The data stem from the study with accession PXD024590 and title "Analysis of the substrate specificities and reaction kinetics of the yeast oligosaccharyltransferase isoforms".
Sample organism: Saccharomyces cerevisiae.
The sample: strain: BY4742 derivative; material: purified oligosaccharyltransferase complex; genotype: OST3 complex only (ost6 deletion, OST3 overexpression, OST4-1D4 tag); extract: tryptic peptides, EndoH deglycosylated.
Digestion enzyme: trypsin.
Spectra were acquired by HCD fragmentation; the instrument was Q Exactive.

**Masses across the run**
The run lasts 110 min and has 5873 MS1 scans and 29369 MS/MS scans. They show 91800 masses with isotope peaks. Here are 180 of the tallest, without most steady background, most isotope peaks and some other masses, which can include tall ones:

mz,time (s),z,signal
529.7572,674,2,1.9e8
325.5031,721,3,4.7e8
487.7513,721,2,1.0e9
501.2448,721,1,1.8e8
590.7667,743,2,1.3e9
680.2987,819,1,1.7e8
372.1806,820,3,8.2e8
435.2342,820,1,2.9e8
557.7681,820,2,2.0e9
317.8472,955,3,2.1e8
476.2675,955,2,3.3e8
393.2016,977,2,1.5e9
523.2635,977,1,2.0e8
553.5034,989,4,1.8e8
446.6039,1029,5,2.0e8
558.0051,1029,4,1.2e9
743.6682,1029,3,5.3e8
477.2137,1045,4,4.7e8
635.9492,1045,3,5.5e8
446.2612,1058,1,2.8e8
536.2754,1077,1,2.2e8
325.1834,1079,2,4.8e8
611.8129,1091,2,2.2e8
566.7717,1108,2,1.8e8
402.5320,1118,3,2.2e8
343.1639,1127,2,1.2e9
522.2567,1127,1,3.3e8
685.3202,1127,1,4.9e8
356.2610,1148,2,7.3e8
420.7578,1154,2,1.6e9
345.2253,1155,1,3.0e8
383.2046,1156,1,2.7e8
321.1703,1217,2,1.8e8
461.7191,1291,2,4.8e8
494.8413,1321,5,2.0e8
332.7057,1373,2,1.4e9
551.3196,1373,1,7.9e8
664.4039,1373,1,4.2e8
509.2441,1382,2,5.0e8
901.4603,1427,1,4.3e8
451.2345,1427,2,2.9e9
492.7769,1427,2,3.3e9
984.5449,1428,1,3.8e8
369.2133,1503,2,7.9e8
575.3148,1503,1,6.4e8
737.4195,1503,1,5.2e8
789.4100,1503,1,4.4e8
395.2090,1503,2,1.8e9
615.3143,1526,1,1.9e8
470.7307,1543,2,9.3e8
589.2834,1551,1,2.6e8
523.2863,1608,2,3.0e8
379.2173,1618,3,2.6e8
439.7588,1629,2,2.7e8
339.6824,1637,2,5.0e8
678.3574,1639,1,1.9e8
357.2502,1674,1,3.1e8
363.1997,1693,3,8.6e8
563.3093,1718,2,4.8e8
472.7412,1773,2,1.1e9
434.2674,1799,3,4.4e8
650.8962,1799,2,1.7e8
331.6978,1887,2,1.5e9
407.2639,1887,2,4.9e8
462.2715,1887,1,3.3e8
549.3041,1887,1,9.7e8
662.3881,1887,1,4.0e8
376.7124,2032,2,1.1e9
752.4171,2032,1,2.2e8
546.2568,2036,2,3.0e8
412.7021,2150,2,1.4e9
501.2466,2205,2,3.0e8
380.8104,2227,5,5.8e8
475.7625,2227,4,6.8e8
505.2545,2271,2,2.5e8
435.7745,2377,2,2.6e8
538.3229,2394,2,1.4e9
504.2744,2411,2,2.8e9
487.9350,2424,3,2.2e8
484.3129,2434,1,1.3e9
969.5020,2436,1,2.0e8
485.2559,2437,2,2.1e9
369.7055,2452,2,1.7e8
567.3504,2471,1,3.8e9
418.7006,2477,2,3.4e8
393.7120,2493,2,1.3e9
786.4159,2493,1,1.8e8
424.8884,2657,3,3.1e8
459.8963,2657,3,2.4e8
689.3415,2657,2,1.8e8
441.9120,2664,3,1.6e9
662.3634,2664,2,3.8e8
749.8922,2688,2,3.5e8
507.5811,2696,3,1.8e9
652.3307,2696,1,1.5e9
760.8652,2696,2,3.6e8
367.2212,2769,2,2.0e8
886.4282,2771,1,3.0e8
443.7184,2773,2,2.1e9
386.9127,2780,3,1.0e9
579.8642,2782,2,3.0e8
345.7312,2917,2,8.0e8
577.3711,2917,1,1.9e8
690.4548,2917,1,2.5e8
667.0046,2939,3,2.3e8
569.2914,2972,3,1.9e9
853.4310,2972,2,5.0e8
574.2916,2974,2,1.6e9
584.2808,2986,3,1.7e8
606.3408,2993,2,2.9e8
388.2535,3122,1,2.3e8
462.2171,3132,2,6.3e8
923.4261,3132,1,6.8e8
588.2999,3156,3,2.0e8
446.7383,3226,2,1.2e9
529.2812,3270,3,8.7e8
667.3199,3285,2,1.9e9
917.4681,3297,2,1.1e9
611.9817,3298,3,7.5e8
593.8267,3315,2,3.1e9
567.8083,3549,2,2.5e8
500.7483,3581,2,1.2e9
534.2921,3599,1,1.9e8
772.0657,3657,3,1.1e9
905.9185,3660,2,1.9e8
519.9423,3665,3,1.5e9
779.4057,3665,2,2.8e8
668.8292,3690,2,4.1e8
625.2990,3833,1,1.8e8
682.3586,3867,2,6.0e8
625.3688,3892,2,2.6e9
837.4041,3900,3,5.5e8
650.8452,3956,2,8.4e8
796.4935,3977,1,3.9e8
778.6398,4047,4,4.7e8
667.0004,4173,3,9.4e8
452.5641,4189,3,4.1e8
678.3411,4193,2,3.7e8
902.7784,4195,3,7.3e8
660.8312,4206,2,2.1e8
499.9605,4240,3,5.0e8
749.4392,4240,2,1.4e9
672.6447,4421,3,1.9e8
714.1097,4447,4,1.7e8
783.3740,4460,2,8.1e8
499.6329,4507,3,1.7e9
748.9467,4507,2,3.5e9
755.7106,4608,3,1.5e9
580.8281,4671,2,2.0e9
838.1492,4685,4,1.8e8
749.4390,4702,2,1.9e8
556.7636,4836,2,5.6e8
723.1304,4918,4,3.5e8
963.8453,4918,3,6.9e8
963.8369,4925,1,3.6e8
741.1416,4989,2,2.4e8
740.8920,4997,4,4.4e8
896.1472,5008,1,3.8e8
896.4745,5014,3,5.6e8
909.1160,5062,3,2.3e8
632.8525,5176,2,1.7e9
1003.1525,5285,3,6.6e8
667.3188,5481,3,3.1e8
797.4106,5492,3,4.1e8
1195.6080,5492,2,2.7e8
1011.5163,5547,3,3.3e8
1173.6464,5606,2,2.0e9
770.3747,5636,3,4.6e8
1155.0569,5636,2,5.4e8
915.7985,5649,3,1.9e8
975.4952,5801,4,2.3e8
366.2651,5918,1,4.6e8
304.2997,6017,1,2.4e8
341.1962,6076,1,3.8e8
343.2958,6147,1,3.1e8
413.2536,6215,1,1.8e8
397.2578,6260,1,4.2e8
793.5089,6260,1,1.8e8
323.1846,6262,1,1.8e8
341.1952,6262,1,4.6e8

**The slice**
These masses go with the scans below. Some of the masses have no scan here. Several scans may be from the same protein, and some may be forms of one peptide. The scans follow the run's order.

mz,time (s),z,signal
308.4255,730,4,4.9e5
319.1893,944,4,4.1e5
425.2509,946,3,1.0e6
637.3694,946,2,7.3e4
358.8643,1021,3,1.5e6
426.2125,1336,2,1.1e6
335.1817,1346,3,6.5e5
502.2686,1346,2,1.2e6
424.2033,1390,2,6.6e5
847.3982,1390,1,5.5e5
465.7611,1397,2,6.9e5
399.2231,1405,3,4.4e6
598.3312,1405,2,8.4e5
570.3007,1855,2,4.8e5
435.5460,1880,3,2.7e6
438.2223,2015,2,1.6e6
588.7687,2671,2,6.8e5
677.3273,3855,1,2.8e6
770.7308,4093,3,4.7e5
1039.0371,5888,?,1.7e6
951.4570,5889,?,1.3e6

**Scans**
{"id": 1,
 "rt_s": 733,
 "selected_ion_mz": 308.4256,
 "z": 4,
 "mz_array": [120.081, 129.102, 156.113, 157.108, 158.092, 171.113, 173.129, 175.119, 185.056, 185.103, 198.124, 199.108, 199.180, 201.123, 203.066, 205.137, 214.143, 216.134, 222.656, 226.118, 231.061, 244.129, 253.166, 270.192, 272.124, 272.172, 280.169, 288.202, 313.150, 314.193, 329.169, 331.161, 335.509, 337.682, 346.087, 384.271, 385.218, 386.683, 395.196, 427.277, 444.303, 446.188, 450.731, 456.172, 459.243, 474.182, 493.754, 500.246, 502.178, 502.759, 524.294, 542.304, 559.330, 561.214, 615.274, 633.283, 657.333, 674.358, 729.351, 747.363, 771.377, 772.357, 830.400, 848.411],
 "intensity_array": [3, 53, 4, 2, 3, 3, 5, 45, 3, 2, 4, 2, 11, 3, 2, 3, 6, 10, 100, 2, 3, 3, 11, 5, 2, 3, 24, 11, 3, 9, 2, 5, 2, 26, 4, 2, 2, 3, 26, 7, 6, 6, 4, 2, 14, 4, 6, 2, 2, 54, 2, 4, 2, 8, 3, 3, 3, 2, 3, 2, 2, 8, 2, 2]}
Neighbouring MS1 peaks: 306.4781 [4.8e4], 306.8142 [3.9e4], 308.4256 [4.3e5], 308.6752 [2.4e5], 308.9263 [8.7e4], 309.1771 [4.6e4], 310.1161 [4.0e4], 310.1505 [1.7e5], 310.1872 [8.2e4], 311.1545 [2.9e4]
Marked peaks: 175.119 y(1) +R, 444.303 y(3) +LR, 222.656 y(3)^2, 559.330 y(4) +D, 280.169 y(4)^2, 674.358 y(5) +D, 337.682 y(5)^2, 395.196 y(6)^2 +D, 459.243 y(7)^2 +K, 502.759 y(8)^2 +S, 335.509 y(8)^3, 157.108 y(1)-18, 158.092 y(1)-17, 314.193 y(2)-17, 427.277 y(3)-17, 214.143 y(3)-17^2, 542.304 y(4)-17, 657.333 y(5)-17, 329.169 y(5)-17^2, 771.377 y(6)-18, 772.357 y(6)-17, 386.683 y(6)-17^2, 493.754 y(8)-18^2, 199.180 a(2), 173.129 IS-28 internal, 198.124 SK-18 internal, 201.123 IS internal, 203.066 DD-28 internal, 216.134 SK internal, 231.061 DD internal, 244.129 KD internal, 270.192 LR internal, 313.150 SKD-18 internal, 331.161 SKD internal, 346.087 DDD internal, 385.218 DLR internal, 446.188 SKDD internal, 474.182 KDDD internal, 500.246 DDLR internal
Top hit: IISKDDDLRR (99%)
Source protein: Nucleoporin NUP82 (NUP82, P40368)

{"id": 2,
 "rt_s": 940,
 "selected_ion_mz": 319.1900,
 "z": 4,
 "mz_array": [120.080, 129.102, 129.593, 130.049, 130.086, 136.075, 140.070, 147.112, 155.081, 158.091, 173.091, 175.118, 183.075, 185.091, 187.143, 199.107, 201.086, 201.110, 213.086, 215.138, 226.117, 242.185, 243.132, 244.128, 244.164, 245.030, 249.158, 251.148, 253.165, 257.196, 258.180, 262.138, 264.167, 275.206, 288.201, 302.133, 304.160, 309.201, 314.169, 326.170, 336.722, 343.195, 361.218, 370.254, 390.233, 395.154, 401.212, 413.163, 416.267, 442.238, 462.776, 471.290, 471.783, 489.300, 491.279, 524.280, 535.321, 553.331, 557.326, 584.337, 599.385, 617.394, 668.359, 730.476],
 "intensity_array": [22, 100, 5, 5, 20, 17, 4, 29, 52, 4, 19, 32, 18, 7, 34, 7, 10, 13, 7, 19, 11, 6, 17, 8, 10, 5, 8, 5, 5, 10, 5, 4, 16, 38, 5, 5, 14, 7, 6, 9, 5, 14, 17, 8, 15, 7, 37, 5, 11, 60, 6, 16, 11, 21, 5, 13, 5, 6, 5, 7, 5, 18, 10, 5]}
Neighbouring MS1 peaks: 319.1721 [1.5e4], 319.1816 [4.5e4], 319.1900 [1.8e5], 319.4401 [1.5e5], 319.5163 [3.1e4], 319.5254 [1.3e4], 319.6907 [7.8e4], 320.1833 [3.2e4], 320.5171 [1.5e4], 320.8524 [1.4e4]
Marked peaks: 147.112 y(1) +K, 275.206 y(2) +K, 390.233 y(3) +D, 489.300 y(4) +V, 617.394 y(5) +K, 309.201 y(5)^2, 730.476 y(6) +I, 244.164 y(6)^3, 416.267 y(7)^2 +T, 243.132 b(2) +IE, 314.169 b(3) +A, 129.102 y(1)-18, 130.086 y(1)-17, 257.196 y(2)-18, 258.180 y(2)-17, 129.593 y(2)-17^2, 471.290 y(4)-18, 599.385 y(5)-18, 471.783 y(8)-18^2, 215.138 a(2), 302.133 AET internal, 343.195 KVD internal
Top hit: IEAETIKVDKK (99%)
Source protein: Nucleoporin NUP82 (NUP82, P40368)

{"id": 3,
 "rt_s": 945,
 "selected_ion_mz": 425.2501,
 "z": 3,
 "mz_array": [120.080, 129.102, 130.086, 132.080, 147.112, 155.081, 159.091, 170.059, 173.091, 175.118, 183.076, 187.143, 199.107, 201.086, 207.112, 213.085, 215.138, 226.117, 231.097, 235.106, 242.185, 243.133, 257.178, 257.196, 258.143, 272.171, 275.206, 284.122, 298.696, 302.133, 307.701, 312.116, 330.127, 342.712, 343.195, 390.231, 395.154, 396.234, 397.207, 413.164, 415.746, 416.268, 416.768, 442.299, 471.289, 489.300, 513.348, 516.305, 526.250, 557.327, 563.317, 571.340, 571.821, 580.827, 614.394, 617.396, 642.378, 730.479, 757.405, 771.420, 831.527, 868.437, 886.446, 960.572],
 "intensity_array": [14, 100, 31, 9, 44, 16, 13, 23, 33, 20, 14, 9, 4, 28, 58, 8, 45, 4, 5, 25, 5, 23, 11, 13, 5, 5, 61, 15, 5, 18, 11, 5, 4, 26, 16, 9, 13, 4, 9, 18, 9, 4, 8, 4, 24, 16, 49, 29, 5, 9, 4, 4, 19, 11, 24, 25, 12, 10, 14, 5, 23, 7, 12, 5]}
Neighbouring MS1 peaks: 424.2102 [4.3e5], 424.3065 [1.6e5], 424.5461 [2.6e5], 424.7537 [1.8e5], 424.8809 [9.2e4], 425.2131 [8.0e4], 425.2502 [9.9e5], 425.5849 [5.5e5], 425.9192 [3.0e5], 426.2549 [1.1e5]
Same neutral mass as scan 2, at another charge and at about the same time. Shared peaks include scan 2's b(2), y(1), y(2), y(3), y(4), y(5), y(6) and y(7)^2.
Marked peaks: 147.112 y(1) +K, 275.206 y(2) +K, 390.231 y(3) +D, 489.300 y(4) +V, 617.396 y(5) +K, 730.479 y(6) +I, 831.527 y(7) +T, 416.268 y(7)^2, 960.572 y(8) +E, 516.305 y(9)^2 +A, 580.827 y(10)^2 +E, 243.133 b(2) +IE, 129.102 y(1)-18, 130.086 y(1)-17, 257.196 y(2)-18, 471.289 y(4)-18, 571.821 y(10)-18^2, 526.250 b(5)-18, 215.138 a(2), 284.122 AET-18 internal, 302.133 AET internal, 312.116 EAE-18 internal, 330.127 EAE internal, 343.195 KVD internal, 442.299 TIKV internal
Top hit: IEAETIKVDKK (99%)
Source protein: Nucleoporin NUP82 (NUP82, P40368)

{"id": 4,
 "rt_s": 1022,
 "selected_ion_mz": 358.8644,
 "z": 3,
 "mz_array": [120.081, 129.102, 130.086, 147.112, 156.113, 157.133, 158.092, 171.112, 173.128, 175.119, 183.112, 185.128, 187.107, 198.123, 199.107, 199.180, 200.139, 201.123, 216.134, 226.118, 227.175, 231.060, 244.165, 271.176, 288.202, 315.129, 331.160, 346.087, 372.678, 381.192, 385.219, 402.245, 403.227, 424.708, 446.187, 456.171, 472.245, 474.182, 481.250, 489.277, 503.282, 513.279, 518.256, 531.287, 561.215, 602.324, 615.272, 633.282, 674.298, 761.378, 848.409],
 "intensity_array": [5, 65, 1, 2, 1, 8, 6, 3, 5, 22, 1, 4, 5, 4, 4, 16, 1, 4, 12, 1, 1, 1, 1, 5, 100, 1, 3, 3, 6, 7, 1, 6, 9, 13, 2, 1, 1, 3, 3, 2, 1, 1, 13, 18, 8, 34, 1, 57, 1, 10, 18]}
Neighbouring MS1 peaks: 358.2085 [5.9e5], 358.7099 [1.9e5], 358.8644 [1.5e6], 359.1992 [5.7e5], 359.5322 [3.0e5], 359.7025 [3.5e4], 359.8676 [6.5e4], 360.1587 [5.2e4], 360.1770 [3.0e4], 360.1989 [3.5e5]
Against scan 1, the neutral mass is about 156.10 Da lighter. Recurring here: scan 1's y(1). Moved by the same mass, divided by the ion's charge: scan 1's y(3) to 288.202 (y(2) here), y(4) to 403.227 (y(3) here), y(5) to 518.256 (y(4) here), y(7)^2 to 381.192 (y(6)^2 here), y(8)^2 to 424.708 (y(7)^2 here).
Marked peaks: 175.119 y(1) +R, 288.202 y(2) +L, 403.227 y(3) +D, 518.256 y(4) +D, 633.282 y(5) +D, 761.378 y(6) +K, 381.192 y(6)^2, 848.409 y(7) +S, 424.708 y(7)^2, 481.250 y(8)^2 +I, 227.175 b(2) +II, 158.092 y(1)-17, 271.176 y(2)-17, 385.219 y(3)-18, 615.272 y(5)-18, 372.678 y(6)-17^2, 472.245 y(8)-18^2, 199.180 a(2), 173.128 IS-28 internal, 183.112 IS-18 internal, 198.123 SK-18 internal, 201.123 IS internal, 216.134 SK internal, 231.060 DD internal, 331.160 SKD internal, 346.087 DDD internal, 446.187 SKDD internal, 474.182 KDDD internal
Top hit: IISKDDDLR (99%)
Source protein: Nucleoporin NUP82 (NUP82, P40368)

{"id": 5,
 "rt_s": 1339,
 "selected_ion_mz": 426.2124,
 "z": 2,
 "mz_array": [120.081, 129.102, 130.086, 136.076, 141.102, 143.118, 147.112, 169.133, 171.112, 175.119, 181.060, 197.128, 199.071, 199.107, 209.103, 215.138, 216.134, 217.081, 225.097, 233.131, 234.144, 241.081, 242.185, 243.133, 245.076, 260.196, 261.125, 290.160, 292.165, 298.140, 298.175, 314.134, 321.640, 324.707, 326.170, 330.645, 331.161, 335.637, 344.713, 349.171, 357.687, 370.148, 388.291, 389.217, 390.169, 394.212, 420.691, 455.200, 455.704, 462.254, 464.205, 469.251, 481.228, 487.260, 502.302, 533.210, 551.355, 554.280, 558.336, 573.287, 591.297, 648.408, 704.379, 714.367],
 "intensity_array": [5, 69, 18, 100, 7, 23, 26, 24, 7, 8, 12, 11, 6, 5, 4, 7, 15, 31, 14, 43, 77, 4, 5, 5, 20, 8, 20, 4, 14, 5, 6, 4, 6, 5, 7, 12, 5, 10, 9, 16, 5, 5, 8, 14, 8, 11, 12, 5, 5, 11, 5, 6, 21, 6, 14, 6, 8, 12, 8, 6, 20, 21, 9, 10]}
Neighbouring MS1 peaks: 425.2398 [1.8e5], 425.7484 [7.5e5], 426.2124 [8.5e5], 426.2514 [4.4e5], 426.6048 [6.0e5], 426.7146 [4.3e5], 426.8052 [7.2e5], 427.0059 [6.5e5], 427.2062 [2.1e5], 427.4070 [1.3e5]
Marked peaks: 147.112 y(1) +K, 234.144 y(2) +S, 349.171 y(3) +D, 462.254 y(4) +I, 591.297 y(5) +E, 704.379 y(6) +L, 261.125 b(2) +M[+15.9949]L, 390.169 b(3) +E, 129.102 y(1)-18, 130.086 y(1)-17, 216.134 y(2)-18, 331.161 y(3)-18, 573.287 y(5)-18, 197.128 b(2)-64, 326.170 b(3)-64, 554.280 b(5)-64, 233.131 a(2), 394.212 precursor-64^2
Top hit: M[+15.9949]LEIDSK (99%)
Source protein: Nucleoporin NUP82 (NUP82, P40368)

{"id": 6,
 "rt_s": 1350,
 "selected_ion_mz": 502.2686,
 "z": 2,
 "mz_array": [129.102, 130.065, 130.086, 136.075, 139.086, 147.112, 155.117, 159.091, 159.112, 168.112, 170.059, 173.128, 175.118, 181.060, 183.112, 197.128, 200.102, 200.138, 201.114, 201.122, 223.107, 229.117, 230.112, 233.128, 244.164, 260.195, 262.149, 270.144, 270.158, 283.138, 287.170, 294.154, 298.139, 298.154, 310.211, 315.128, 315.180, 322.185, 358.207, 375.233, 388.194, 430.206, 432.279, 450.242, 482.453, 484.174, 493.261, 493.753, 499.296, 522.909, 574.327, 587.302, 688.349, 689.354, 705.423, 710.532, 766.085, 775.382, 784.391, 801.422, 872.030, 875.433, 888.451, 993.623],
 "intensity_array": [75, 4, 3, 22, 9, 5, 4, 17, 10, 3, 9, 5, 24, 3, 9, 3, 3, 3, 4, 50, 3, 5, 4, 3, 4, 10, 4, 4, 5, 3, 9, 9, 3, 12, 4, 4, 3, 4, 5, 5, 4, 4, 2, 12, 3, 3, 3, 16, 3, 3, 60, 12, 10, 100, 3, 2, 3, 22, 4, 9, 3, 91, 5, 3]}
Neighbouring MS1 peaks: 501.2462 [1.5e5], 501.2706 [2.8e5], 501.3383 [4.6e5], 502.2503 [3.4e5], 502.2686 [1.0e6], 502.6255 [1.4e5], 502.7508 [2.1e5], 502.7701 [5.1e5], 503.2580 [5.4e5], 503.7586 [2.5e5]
Marked peaks: 175.118 y(1) +R, 262.149 y(2) +S, 375.233 y(3) +L, 574.327 y(5) +AQ, 689.354 y(6) +D, 875.433 y(7) +W, 315.180 b(2) +KW, 430.206 b(3) +D, 358.207 y(3)-17, 298.154 b(2)-17, 493.261 precursor-18^2, 493.753 precursor-17^2, 173.128 LS-28 internal, 183.112 LS-18 internal, 200.102 AQ internal, 201.122 LS internal, 315.128 DAQ internal, 159.091 immonium W
Top hit: KWDAQLSR (99%)
Source protein: Nucleoporin NUP82 (NUP82, P40368)
Looks chimeric with: DLSTHQFR (2+), giving 229.117 b(2), 322.185 y(2), 450.242 y(3), 587.302 y(4), 688.349 y(5), 775.382 y(6)

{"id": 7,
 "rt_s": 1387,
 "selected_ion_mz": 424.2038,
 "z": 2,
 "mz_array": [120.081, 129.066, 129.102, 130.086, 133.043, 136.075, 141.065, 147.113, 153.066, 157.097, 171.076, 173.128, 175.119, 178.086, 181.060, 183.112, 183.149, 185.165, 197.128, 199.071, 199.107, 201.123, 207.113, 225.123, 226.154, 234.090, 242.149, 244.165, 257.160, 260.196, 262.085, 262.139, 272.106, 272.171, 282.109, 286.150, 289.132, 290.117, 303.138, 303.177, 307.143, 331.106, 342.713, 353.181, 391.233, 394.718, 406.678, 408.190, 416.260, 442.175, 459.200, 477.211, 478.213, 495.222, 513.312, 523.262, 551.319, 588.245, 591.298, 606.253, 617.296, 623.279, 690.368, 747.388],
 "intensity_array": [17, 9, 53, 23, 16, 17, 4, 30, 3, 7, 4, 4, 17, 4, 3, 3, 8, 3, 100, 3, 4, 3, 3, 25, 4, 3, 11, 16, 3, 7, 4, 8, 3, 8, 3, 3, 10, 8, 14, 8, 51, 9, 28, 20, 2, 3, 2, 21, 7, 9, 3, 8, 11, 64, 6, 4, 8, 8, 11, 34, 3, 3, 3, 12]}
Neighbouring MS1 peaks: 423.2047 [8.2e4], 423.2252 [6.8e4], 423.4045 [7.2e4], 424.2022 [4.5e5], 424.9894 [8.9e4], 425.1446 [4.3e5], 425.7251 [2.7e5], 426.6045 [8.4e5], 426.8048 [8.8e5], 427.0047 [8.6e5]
Marked peaks: 147.113 y(1) +K, 307.143 y(2) +C[+57.0215], 408.190 y(3) +T, 495.222 y(4) +S, 623.279 y(5) +Q, 225.123 b(2) +[-17.0265]-QL, 353.181 b(3) +Q, 129.102 y(1)-18, 130.086 y(1)-17, 289.132 y(2)-18, 290.117 y(2)-17, 477.211 y(4)-18, 606.253 y(5)-17, 303.138 y(5)-18^2, 207.113 b(2)-18, 197.128 a(2), 234.090 TC[+57.0215]-28 internal, 242.149 LQ internal, 262.085 TC[+57.0215] internal, 133.043 immonium C(cam)
Top hit: [-17.0265]-QLQSTC[+57.0215]K (99%)
Source protein: Nucleoporin NUP82 (NUP82, P40368)

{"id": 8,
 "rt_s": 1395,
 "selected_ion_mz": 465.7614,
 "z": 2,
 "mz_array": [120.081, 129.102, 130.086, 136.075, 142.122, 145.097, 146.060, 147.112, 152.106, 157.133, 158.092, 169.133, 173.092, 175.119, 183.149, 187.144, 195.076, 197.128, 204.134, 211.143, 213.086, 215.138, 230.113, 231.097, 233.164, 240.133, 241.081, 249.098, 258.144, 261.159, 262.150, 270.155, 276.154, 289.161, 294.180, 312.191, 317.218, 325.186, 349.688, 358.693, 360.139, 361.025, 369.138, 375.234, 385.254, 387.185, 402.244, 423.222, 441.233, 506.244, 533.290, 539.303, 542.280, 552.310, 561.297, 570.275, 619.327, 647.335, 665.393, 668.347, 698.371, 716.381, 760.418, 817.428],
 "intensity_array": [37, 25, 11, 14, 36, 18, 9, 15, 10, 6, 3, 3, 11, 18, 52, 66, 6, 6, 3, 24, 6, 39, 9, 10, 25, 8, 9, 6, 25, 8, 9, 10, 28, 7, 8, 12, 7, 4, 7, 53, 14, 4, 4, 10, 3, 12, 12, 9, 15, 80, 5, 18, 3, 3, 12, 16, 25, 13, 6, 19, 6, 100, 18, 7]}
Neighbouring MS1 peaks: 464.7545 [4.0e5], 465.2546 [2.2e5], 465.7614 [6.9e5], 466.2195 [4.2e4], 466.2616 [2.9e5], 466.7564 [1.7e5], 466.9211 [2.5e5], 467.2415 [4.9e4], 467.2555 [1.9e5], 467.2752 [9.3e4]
Marked peaks: 147.112 y(1) +K, 276.154 y(2) +E, 506.244 y(4) +TE, 619.327 y(5) +I, 716.381 y(6) +P, 358.693 y(6)^2, 817.428 y(7) +T, 215.138 b(2) +IT, 312.191 b(3) +P, 129.102 y(1)-18, 130.086 y(1)-17, 258.144 y(2)-18, 387.185 y(3)-18, 698.371 y(6)-18, 349.688 y(6)-18^2, 197.128 b(2)-18, 294.180 b(3)-18, 187.144 a(2), 183.149 PI-28 internal, 211.143 PI internal, 213.086 TE-18 internal, 231.097 TE internal, 360.139 TEE internal, 441.233 PITE internal, 570.275 PITEE internal
Top hit: ITPITEEK (99%)
Source protein: Actin-regulating kinase PRK1 (PRK1, P40494)

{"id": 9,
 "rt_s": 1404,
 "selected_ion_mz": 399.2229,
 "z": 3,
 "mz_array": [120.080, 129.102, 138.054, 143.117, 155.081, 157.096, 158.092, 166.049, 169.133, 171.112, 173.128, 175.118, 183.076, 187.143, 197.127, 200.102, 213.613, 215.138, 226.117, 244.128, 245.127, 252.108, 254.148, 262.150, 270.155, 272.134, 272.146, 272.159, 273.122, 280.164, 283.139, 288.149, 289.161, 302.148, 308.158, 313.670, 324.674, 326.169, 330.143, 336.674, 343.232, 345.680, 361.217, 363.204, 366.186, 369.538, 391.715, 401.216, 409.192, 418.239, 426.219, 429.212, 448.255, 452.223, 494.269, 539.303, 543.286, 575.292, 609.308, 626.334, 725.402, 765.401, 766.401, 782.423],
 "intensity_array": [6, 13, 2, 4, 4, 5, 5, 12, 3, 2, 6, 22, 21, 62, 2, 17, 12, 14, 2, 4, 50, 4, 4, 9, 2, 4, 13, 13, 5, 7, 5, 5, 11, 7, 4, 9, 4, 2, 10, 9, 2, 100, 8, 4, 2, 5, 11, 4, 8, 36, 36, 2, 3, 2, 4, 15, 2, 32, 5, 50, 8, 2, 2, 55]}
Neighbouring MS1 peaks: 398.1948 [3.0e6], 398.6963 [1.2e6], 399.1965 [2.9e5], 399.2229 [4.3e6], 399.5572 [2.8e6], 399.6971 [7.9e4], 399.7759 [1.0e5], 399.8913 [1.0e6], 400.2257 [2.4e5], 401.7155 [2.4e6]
Marked peaks: 175.118 y(1) +R, 289.161 y(2) +N, 426.219 y(3) +H, 213.613 y(3)^2, 539.303 y(4) +I, 270.155 y(4)^2, 626.334 y(5) +S, 313.670 y(5)^2, 725.402 y(6) +V, 363.204 y(6)^2, 782.423 y(7) +G, 391.715 y(7)^2, 448.255 y(8)^2 +L, 200.102 b(2) +AQ, 158.092 y(1)-17, 272.134 y(2)-17, 409.192 y(3)-17, 609.308 y(5)-17, 765.401 y(7)-17, 183.076 b(2)-17, 283.139 b(3)-18, 226.117 GVS-18 internal, 244.128 GVS internal, 254.148 TLG-18 internal, 272.159 TLG internal, 452.223 SIHN internal
Top hit: AQTLGVSIHNR (99%)
Source protein: Nucleoporin NUP82 (NUP82, P40368)

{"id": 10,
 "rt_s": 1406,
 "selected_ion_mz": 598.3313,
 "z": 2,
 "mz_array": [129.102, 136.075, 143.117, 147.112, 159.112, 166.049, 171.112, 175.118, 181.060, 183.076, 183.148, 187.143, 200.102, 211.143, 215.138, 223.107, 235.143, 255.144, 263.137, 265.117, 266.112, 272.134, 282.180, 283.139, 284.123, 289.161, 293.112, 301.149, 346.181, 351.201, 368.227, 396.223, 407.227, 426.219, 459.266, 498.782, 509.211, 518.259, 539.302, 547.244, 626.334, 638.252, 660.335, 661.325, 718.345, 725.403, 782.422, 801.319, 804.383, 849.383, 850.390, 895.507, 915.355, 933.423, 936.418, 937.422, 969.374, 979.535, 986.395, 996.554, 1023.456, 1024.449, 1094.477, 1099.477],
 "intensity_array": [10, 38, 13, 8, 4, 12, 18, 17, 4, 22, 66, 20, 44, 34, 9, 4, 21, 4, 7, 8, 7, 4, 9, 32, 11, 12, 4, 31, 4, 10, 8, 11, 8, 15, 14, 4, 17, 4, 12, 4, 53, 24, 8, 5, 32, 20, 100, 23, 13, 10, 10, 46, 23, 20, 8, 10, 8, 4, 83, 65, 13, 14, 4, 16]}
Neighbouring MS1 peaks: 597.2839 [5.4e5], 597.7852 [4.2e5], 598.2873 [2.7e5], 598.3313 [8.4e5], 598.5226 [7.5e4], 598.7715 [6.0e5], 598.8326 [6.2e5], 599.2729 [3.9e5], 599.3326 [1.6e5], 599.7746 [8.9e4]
The same neutral mass as scan 9, at another charge and at about the same time. Recurring here: that scan's b(2), y(1), y(2), y(3), y(4), y(5), y(6) and y(7).
Marked peaks: 175.118 y(1) +R, 289.161 y(2) +N, 426.219 y(3) +H, 539.302 y(4) +I, 626.334 y(5) +S, 725.403 y(6) +V, 782.422 y(7) +G, 895.507 y(8) +L, 996.554 y(9) +T, 498.782 y(9)^2, 200.102 b(2) +AQ, 301.149 b(3) +T, 272.134 y(2)-17, 979.535 y(9)-17, 183.076 b(2)-17, 283.139 b(3)-18, 284.123 b(3)-17, 396.223 b(4)-18, 187.143 TL-28 internal, 215.138 TL internal
Top hit: AQTLGVSIHNR (99%)
Source protein: Nucleoporin NUP82 (NUP82, P40368)
Looks chimeric with: VASSMGSDIGNR (2+), giving 171.112 b(2), 346.181 y(3), 459.266 y(4), 661.325 y(6), 718.345 y(7), 849.383 y(8), 936.418 y(9), 1094.477 y(11)

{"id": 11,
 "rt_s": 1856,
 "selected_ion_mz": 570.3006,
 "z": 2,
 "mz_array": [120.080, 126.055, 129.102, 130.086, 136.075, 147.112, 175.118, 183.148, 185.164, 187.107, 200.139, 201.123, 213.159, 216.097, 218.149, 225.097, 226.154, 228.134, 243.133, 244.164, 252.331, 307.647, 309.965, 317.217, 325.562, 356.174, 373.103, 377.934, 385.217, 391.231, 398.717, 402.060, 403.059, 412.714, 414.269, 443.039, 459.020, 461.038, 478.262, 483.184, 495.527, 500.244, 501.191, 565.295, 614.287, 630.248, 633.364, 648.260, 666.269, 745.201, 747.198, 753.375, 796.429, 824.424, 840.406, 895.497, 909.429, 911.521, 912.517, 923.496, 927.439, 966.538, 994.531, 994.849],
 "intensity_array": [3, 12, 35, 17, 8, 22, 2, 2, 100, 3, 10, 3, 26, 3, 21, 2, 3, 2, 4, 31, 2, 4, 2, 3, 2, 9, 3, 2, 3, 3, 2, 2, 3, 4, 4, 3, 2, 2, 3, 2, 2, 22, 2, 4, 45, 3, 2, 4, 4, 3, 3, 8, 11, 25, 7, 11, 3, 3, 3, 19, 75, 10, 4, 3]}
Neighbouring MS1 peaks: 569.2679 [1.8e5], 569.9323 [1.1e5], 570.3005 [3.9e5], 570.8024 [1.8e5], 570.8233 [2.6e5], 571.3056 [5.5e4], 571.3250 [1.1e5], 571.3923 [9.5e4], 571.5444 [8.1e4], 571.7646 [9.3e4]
Marked peaks: 147.112 y(1) +K, 244.164 y(2) +P, 391.231 y(3) +F, 478.262 y(4) +S, 565.295 y(5) +S, 753.375 y(7) +ST, 840.406 y(8) +S, 927.439 y(9) +S, 213.159 b(2) +LV, 129.102 y(1)-18, 130.086 y(1)-17, 226.154 y(2)-18, 909.429 y(9)-18, 185.164 a(2), 187.107 VS internal, 120.080 immonium F
Top hit: LVSSSTSSFPK (99%)
Source protein: Actin-regulating kinase PRK1 (PRK1, P40494)
Looks chimeric with: RLDDNPLVAK (2+), giving 218.149 y(2), 317.217 y(3), 385.217 b(3), 500.244 b(4), 614.287 b(5), 824.424 b(7), 923.496 b(8), 994.531 b(9)

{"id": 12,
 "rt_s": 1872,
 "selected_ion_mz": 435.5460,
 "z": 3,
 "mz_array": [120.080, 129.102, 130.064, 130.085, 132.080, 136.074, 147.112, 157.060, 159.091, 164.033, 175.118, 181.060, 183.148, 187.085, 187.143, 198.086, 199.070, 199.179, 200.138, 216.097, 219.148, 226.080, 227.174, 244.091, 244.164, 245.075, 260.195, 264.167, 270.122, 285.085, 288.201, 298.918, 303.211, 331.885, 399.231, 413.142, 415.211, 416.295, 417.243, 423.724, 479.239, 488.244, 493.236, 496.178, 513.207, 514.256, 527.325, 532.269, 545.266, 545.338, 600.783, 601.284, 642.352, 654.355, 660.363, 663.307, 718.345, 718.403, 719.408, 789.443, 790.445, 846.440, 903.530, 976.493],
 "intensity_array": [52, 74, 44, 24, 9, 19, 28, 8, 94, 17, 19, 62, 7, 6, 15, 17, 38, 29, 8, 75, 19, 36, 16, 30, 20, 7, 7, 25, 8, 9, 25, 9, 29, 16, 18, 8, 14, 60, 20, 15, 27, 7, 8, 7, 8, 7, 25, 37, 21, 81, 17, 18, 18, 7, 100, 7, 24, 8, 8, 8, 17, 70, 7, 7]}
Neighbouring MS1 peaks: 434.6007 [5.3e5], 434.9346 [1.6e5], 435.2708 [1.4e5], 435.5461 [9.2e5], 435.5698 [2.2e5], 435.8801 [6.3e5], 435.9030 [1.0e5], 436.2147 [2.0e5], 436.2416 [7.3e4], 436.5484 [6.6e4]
Marked peaks: 147.112 y(1) +K, 303.211 y(2) +R, 416.295 y(3) +L, 545.338 y(4) +E, 660.363 y(5) +D, 846.440 y(6) +W, 423.724 y(6)^2, 488.244 y(7)^2 +E, 545.266 y(8)^2 +N, 216.097 b(2) +SQ, 129.102 y(1)-18, 130.085 y(1)-17, 200.138 y(3)-17^2, 527.325 y(4)-18, 264.167 y(4)-18^2, 642.352 y(5)-18, 415.211 y(6)-17^2, 479.239 y(7)-18^2, 600.783 y(9)-17^2, 198.086 b(2)-18, 199.070 b(2)-17, 226.080 NE-18 internal, 244.091 NE internal, 245.075 DE internal, 399.231 ELR internal, 514.256 DELR internal, 159.091 immonium W, 601.284 y(9)-17^2+i
Top hit: SQNEWDELRK (99%)
Source protein: Nucleoporin NUP82 (NUP82, P40368)

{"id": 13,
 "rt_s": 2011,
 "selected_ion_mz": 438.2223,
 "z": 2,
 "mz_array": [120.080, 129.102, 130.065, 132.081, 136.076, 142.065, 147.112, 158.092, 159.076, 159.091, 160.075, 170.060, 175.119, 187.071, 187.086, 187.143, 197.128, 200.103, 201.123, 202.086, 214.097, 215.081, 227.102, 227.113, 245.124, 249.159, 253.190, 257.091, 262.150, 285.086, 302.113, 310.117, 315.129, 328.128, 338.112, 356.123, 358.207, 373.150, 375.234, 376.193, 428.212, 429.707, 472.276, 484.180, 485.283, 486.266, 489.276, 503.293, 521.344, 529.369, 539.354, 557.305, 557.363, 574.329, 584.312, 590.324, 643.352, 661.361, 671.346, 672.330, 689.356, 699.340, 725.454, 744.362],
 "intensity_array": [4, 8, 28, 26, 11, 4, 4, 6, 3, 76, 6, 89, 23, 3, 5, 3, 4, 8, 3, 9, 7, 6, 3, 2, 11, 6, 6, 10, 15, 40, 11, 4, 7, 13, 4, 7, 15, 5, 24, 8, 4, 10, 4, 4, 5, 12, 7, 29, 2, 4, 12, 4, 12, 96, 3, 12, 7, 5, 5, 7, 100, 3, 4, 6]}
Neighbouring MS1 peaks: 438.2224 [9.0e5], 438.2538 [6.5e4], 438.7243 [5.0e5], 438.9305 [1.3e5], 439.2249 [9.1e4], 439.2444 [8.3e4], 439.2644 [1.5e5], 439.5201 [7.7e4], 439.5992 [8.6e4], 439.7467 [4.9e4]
Relative to scan 6, the neutral mass is about 128.09 Da lighter. Shared peaks include that scan's y(1), y(2), y(3), y(5) and y(6). Shifted by that mass: that scan's b(3) to 302.113 (b(2) here).
Marked peaks: 175.119 y(1) +R, 262.150 y(2) +S, 375.234 y(3) +L, 503.293 y(4) +Q, 574.329 y(5) +A, 689.356 y(6) +D, 302.113 b(2) +WD, 373.150 b(3) +A, 158.092 y(1)-17, 245.124 y(2)-17, 358.207 y(3)-17, 485.283 y(4)-18, 486.266 y(4)-17, 557.305 y(5)-17, 671.346 y(6)-18, 672.330 y(6)-17, 484.180 b(4)-17, 429.707 precursor-17^2, 159.076 DA-28 internal, 187.071 DA internal, 200.103 AQ internal, 201.123 LS internal, 315.129 DAQ internal, 428.212 DAQL internal, 159.091 immonium W
Top hit: WDAQLSR (99%)
Source protein: Nucleoporin NUP82 (NUP82, P40368)

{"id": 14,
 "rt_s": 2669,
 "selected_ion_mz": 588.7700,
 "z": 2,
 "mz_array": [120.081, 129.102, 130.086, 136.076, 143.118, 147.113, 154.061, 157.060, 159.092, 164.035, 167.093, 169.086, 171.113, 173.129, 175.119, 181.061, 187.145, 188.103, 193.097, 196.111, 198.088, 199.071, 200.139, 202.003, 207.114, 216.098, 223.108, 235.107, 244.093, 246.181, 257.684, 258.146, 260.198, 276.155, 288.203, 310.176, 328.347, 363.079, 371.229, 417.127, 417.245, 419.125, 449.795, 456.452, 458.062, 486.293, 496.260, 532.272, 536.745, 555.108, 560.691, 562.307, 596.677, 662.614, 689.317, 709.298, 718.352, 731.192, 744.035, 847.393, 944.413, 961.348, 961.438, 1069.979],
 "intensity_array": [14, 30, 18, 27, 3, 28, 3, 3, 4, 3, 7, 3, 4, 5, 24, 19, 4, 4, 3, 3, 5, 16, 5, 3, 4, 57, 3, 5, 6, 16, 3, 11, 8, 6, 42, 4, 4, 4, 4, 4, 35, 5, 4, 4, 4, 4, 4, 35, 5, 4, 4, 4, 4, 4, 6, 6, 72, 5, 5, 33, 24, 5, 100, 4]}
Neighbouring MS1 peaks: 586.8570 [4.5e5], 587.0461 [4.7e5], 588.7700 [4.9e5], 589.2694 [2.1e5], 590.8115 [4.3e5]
Compared with scan 12, the neutral mass is about 128.09 Da lighter. Shared peaks include scan 12's b(2). Moved by the same mass: that scan's y(2) to 175.119 (y(1) here), y(3) to 288.203 (y(2) here), y(4) to 417.245 (y(3) here), y(5) to 532.272 (y(4) here), y(6) to 718.352 (y(5) here).
Marked peaks: 175.119 y(1) +R, 288.203 y(2) +L, 417.245 y(3) +E, 532.272 y(4) +D, 718.352 y(5) +W, 847.393 y(6) +E, 961.438 y(7) +N, 216.098 b(2) +SQ, 944.413 y(7)-17, 198.088 b(2)-18, 199.071 b(2)-17, 188.103 a(2), 244.093 NE internal, 159.092 immonium W
Top hit: SQNEWDELR (99%)
Source protein: Nucleoporin NUP82 (NUP82, P40368)

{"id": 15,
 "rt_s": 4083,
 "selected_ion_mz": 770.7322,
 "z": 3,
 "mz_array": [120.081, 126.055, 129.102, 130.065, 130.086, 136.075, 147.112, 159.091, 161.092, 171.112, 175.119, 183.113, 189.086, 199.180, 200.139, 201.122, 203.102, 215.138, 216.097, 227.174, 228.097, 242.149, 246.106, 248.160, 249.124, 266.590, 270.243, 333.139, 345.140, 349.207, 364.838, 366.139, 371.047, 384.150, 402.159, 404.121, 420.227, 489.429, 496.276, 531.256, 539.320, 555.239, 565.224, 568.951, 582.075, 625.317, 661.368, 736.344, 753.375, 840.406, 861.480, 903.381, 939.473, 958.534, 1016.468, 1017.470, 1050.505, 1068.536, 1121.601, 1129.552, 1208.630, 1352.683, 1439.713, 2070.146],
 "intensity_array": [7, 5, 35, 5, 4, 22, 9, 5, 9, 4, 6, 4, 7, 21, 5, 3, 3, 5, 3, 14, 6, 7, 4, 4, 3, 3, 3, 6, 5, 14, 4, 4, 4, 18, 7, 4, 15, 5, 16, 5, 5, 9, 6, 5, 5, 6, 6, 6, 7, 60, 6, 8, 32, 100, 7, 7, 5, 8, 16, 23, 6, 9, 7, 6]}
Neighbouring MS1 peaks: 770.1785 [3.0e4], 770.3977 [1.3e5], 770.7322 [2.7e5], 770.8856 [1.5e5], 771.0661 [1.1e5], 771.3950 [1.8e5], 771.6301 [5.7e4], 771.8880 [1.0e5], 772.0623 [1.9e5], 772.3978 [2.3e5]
Marked peaks: 147.112 y(1) +K, 248.160 y(2) +T, 349.207 y(3) +T, 496.276 y(4) +F, 625.317 y(5) +E, 753.375 y(6) +Q, 840.406 y(7) +S, 939.473 y(8) +V, 227.174 b(2) +II, 1016.468 b(8), 1129.552 b(9) +L, 129.102 y(1)-18, 130.086 y(1)-17, 736.344 y(6)-17, 1050.505 y(9)-17, 1352.683 b(11)-18, 199.180 a(2), 345.140 SQE internal, 404.121 EC[+57.0215]N internal, 531.256 IKEC[+57.0215] internal, 120.081 immonium F, 1017.470 b(8)+i
Top hit: IIKEC[+57.0215]NEELLQVSQEFTTK via the M+1 peak (99%)
Source protein: Nucleoporin NUP82 (NUP82, P40368)

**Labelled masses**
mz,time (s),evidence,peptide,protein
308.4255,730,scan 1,IISKDDDLRR,NUP82
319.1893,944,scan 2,IEAETIKVDKK,NUP82
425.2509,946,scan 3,IEAETIKVDKK,NUP82
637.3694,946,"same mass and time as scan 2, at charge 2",IEAETIKVDKK,NUP82
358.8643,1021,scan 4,IISKDDDLR,NUP82
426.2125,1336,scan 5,M[+15.9949]LEIDSK,NUP82
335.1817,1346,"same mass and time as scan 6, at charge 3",KWDAQLSR,NUP82
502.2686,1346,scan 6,KWDAQLSR,NUP82
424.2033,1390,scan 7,[-17.0265]-QLQSTC[+57.0215]K,NUP82
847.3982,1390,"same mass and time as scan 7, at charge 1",[-17.0265]-QLQSTC[+57.0215]K,NUP82
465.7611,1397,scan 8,ITPITEEK,PRK1
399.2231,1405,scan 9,AQTLGVSIHNR,NUP82
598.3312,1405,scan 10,AQTLGVSIHNR,NUP82
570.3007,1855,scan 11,LVSSSTSSFPK,PRK1
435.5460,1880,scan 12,SQNEWDELRK,NUP82
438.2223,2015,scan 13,WDAQLSR,NUP82
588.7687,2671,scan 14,SQNEWDELR,NUP82
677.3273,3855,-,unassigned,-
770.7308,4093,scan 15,IIKEC[+57.0215]NEELLQVSQEFTTK via the M+1 peak,NUP82
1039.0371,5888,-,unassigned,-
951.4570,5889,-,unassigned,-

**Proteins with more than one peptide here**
- Scans 1, 2, 3, 4, 5, 6, 7, 9, 10, 12, 13, 14 and 15: 11 peptides of Nucleoporin NUP82 (NUP82, P40368). These scans cover residues 542-552, 563-579, 587-594 and 665-711 of its 713 residues.
- Scans 8 and 11: 2 peptides of Actin-regulating kinase PRK1 (PRK1, P40494). These scans cover residues 581-591 and 718-725 of its 810 residues.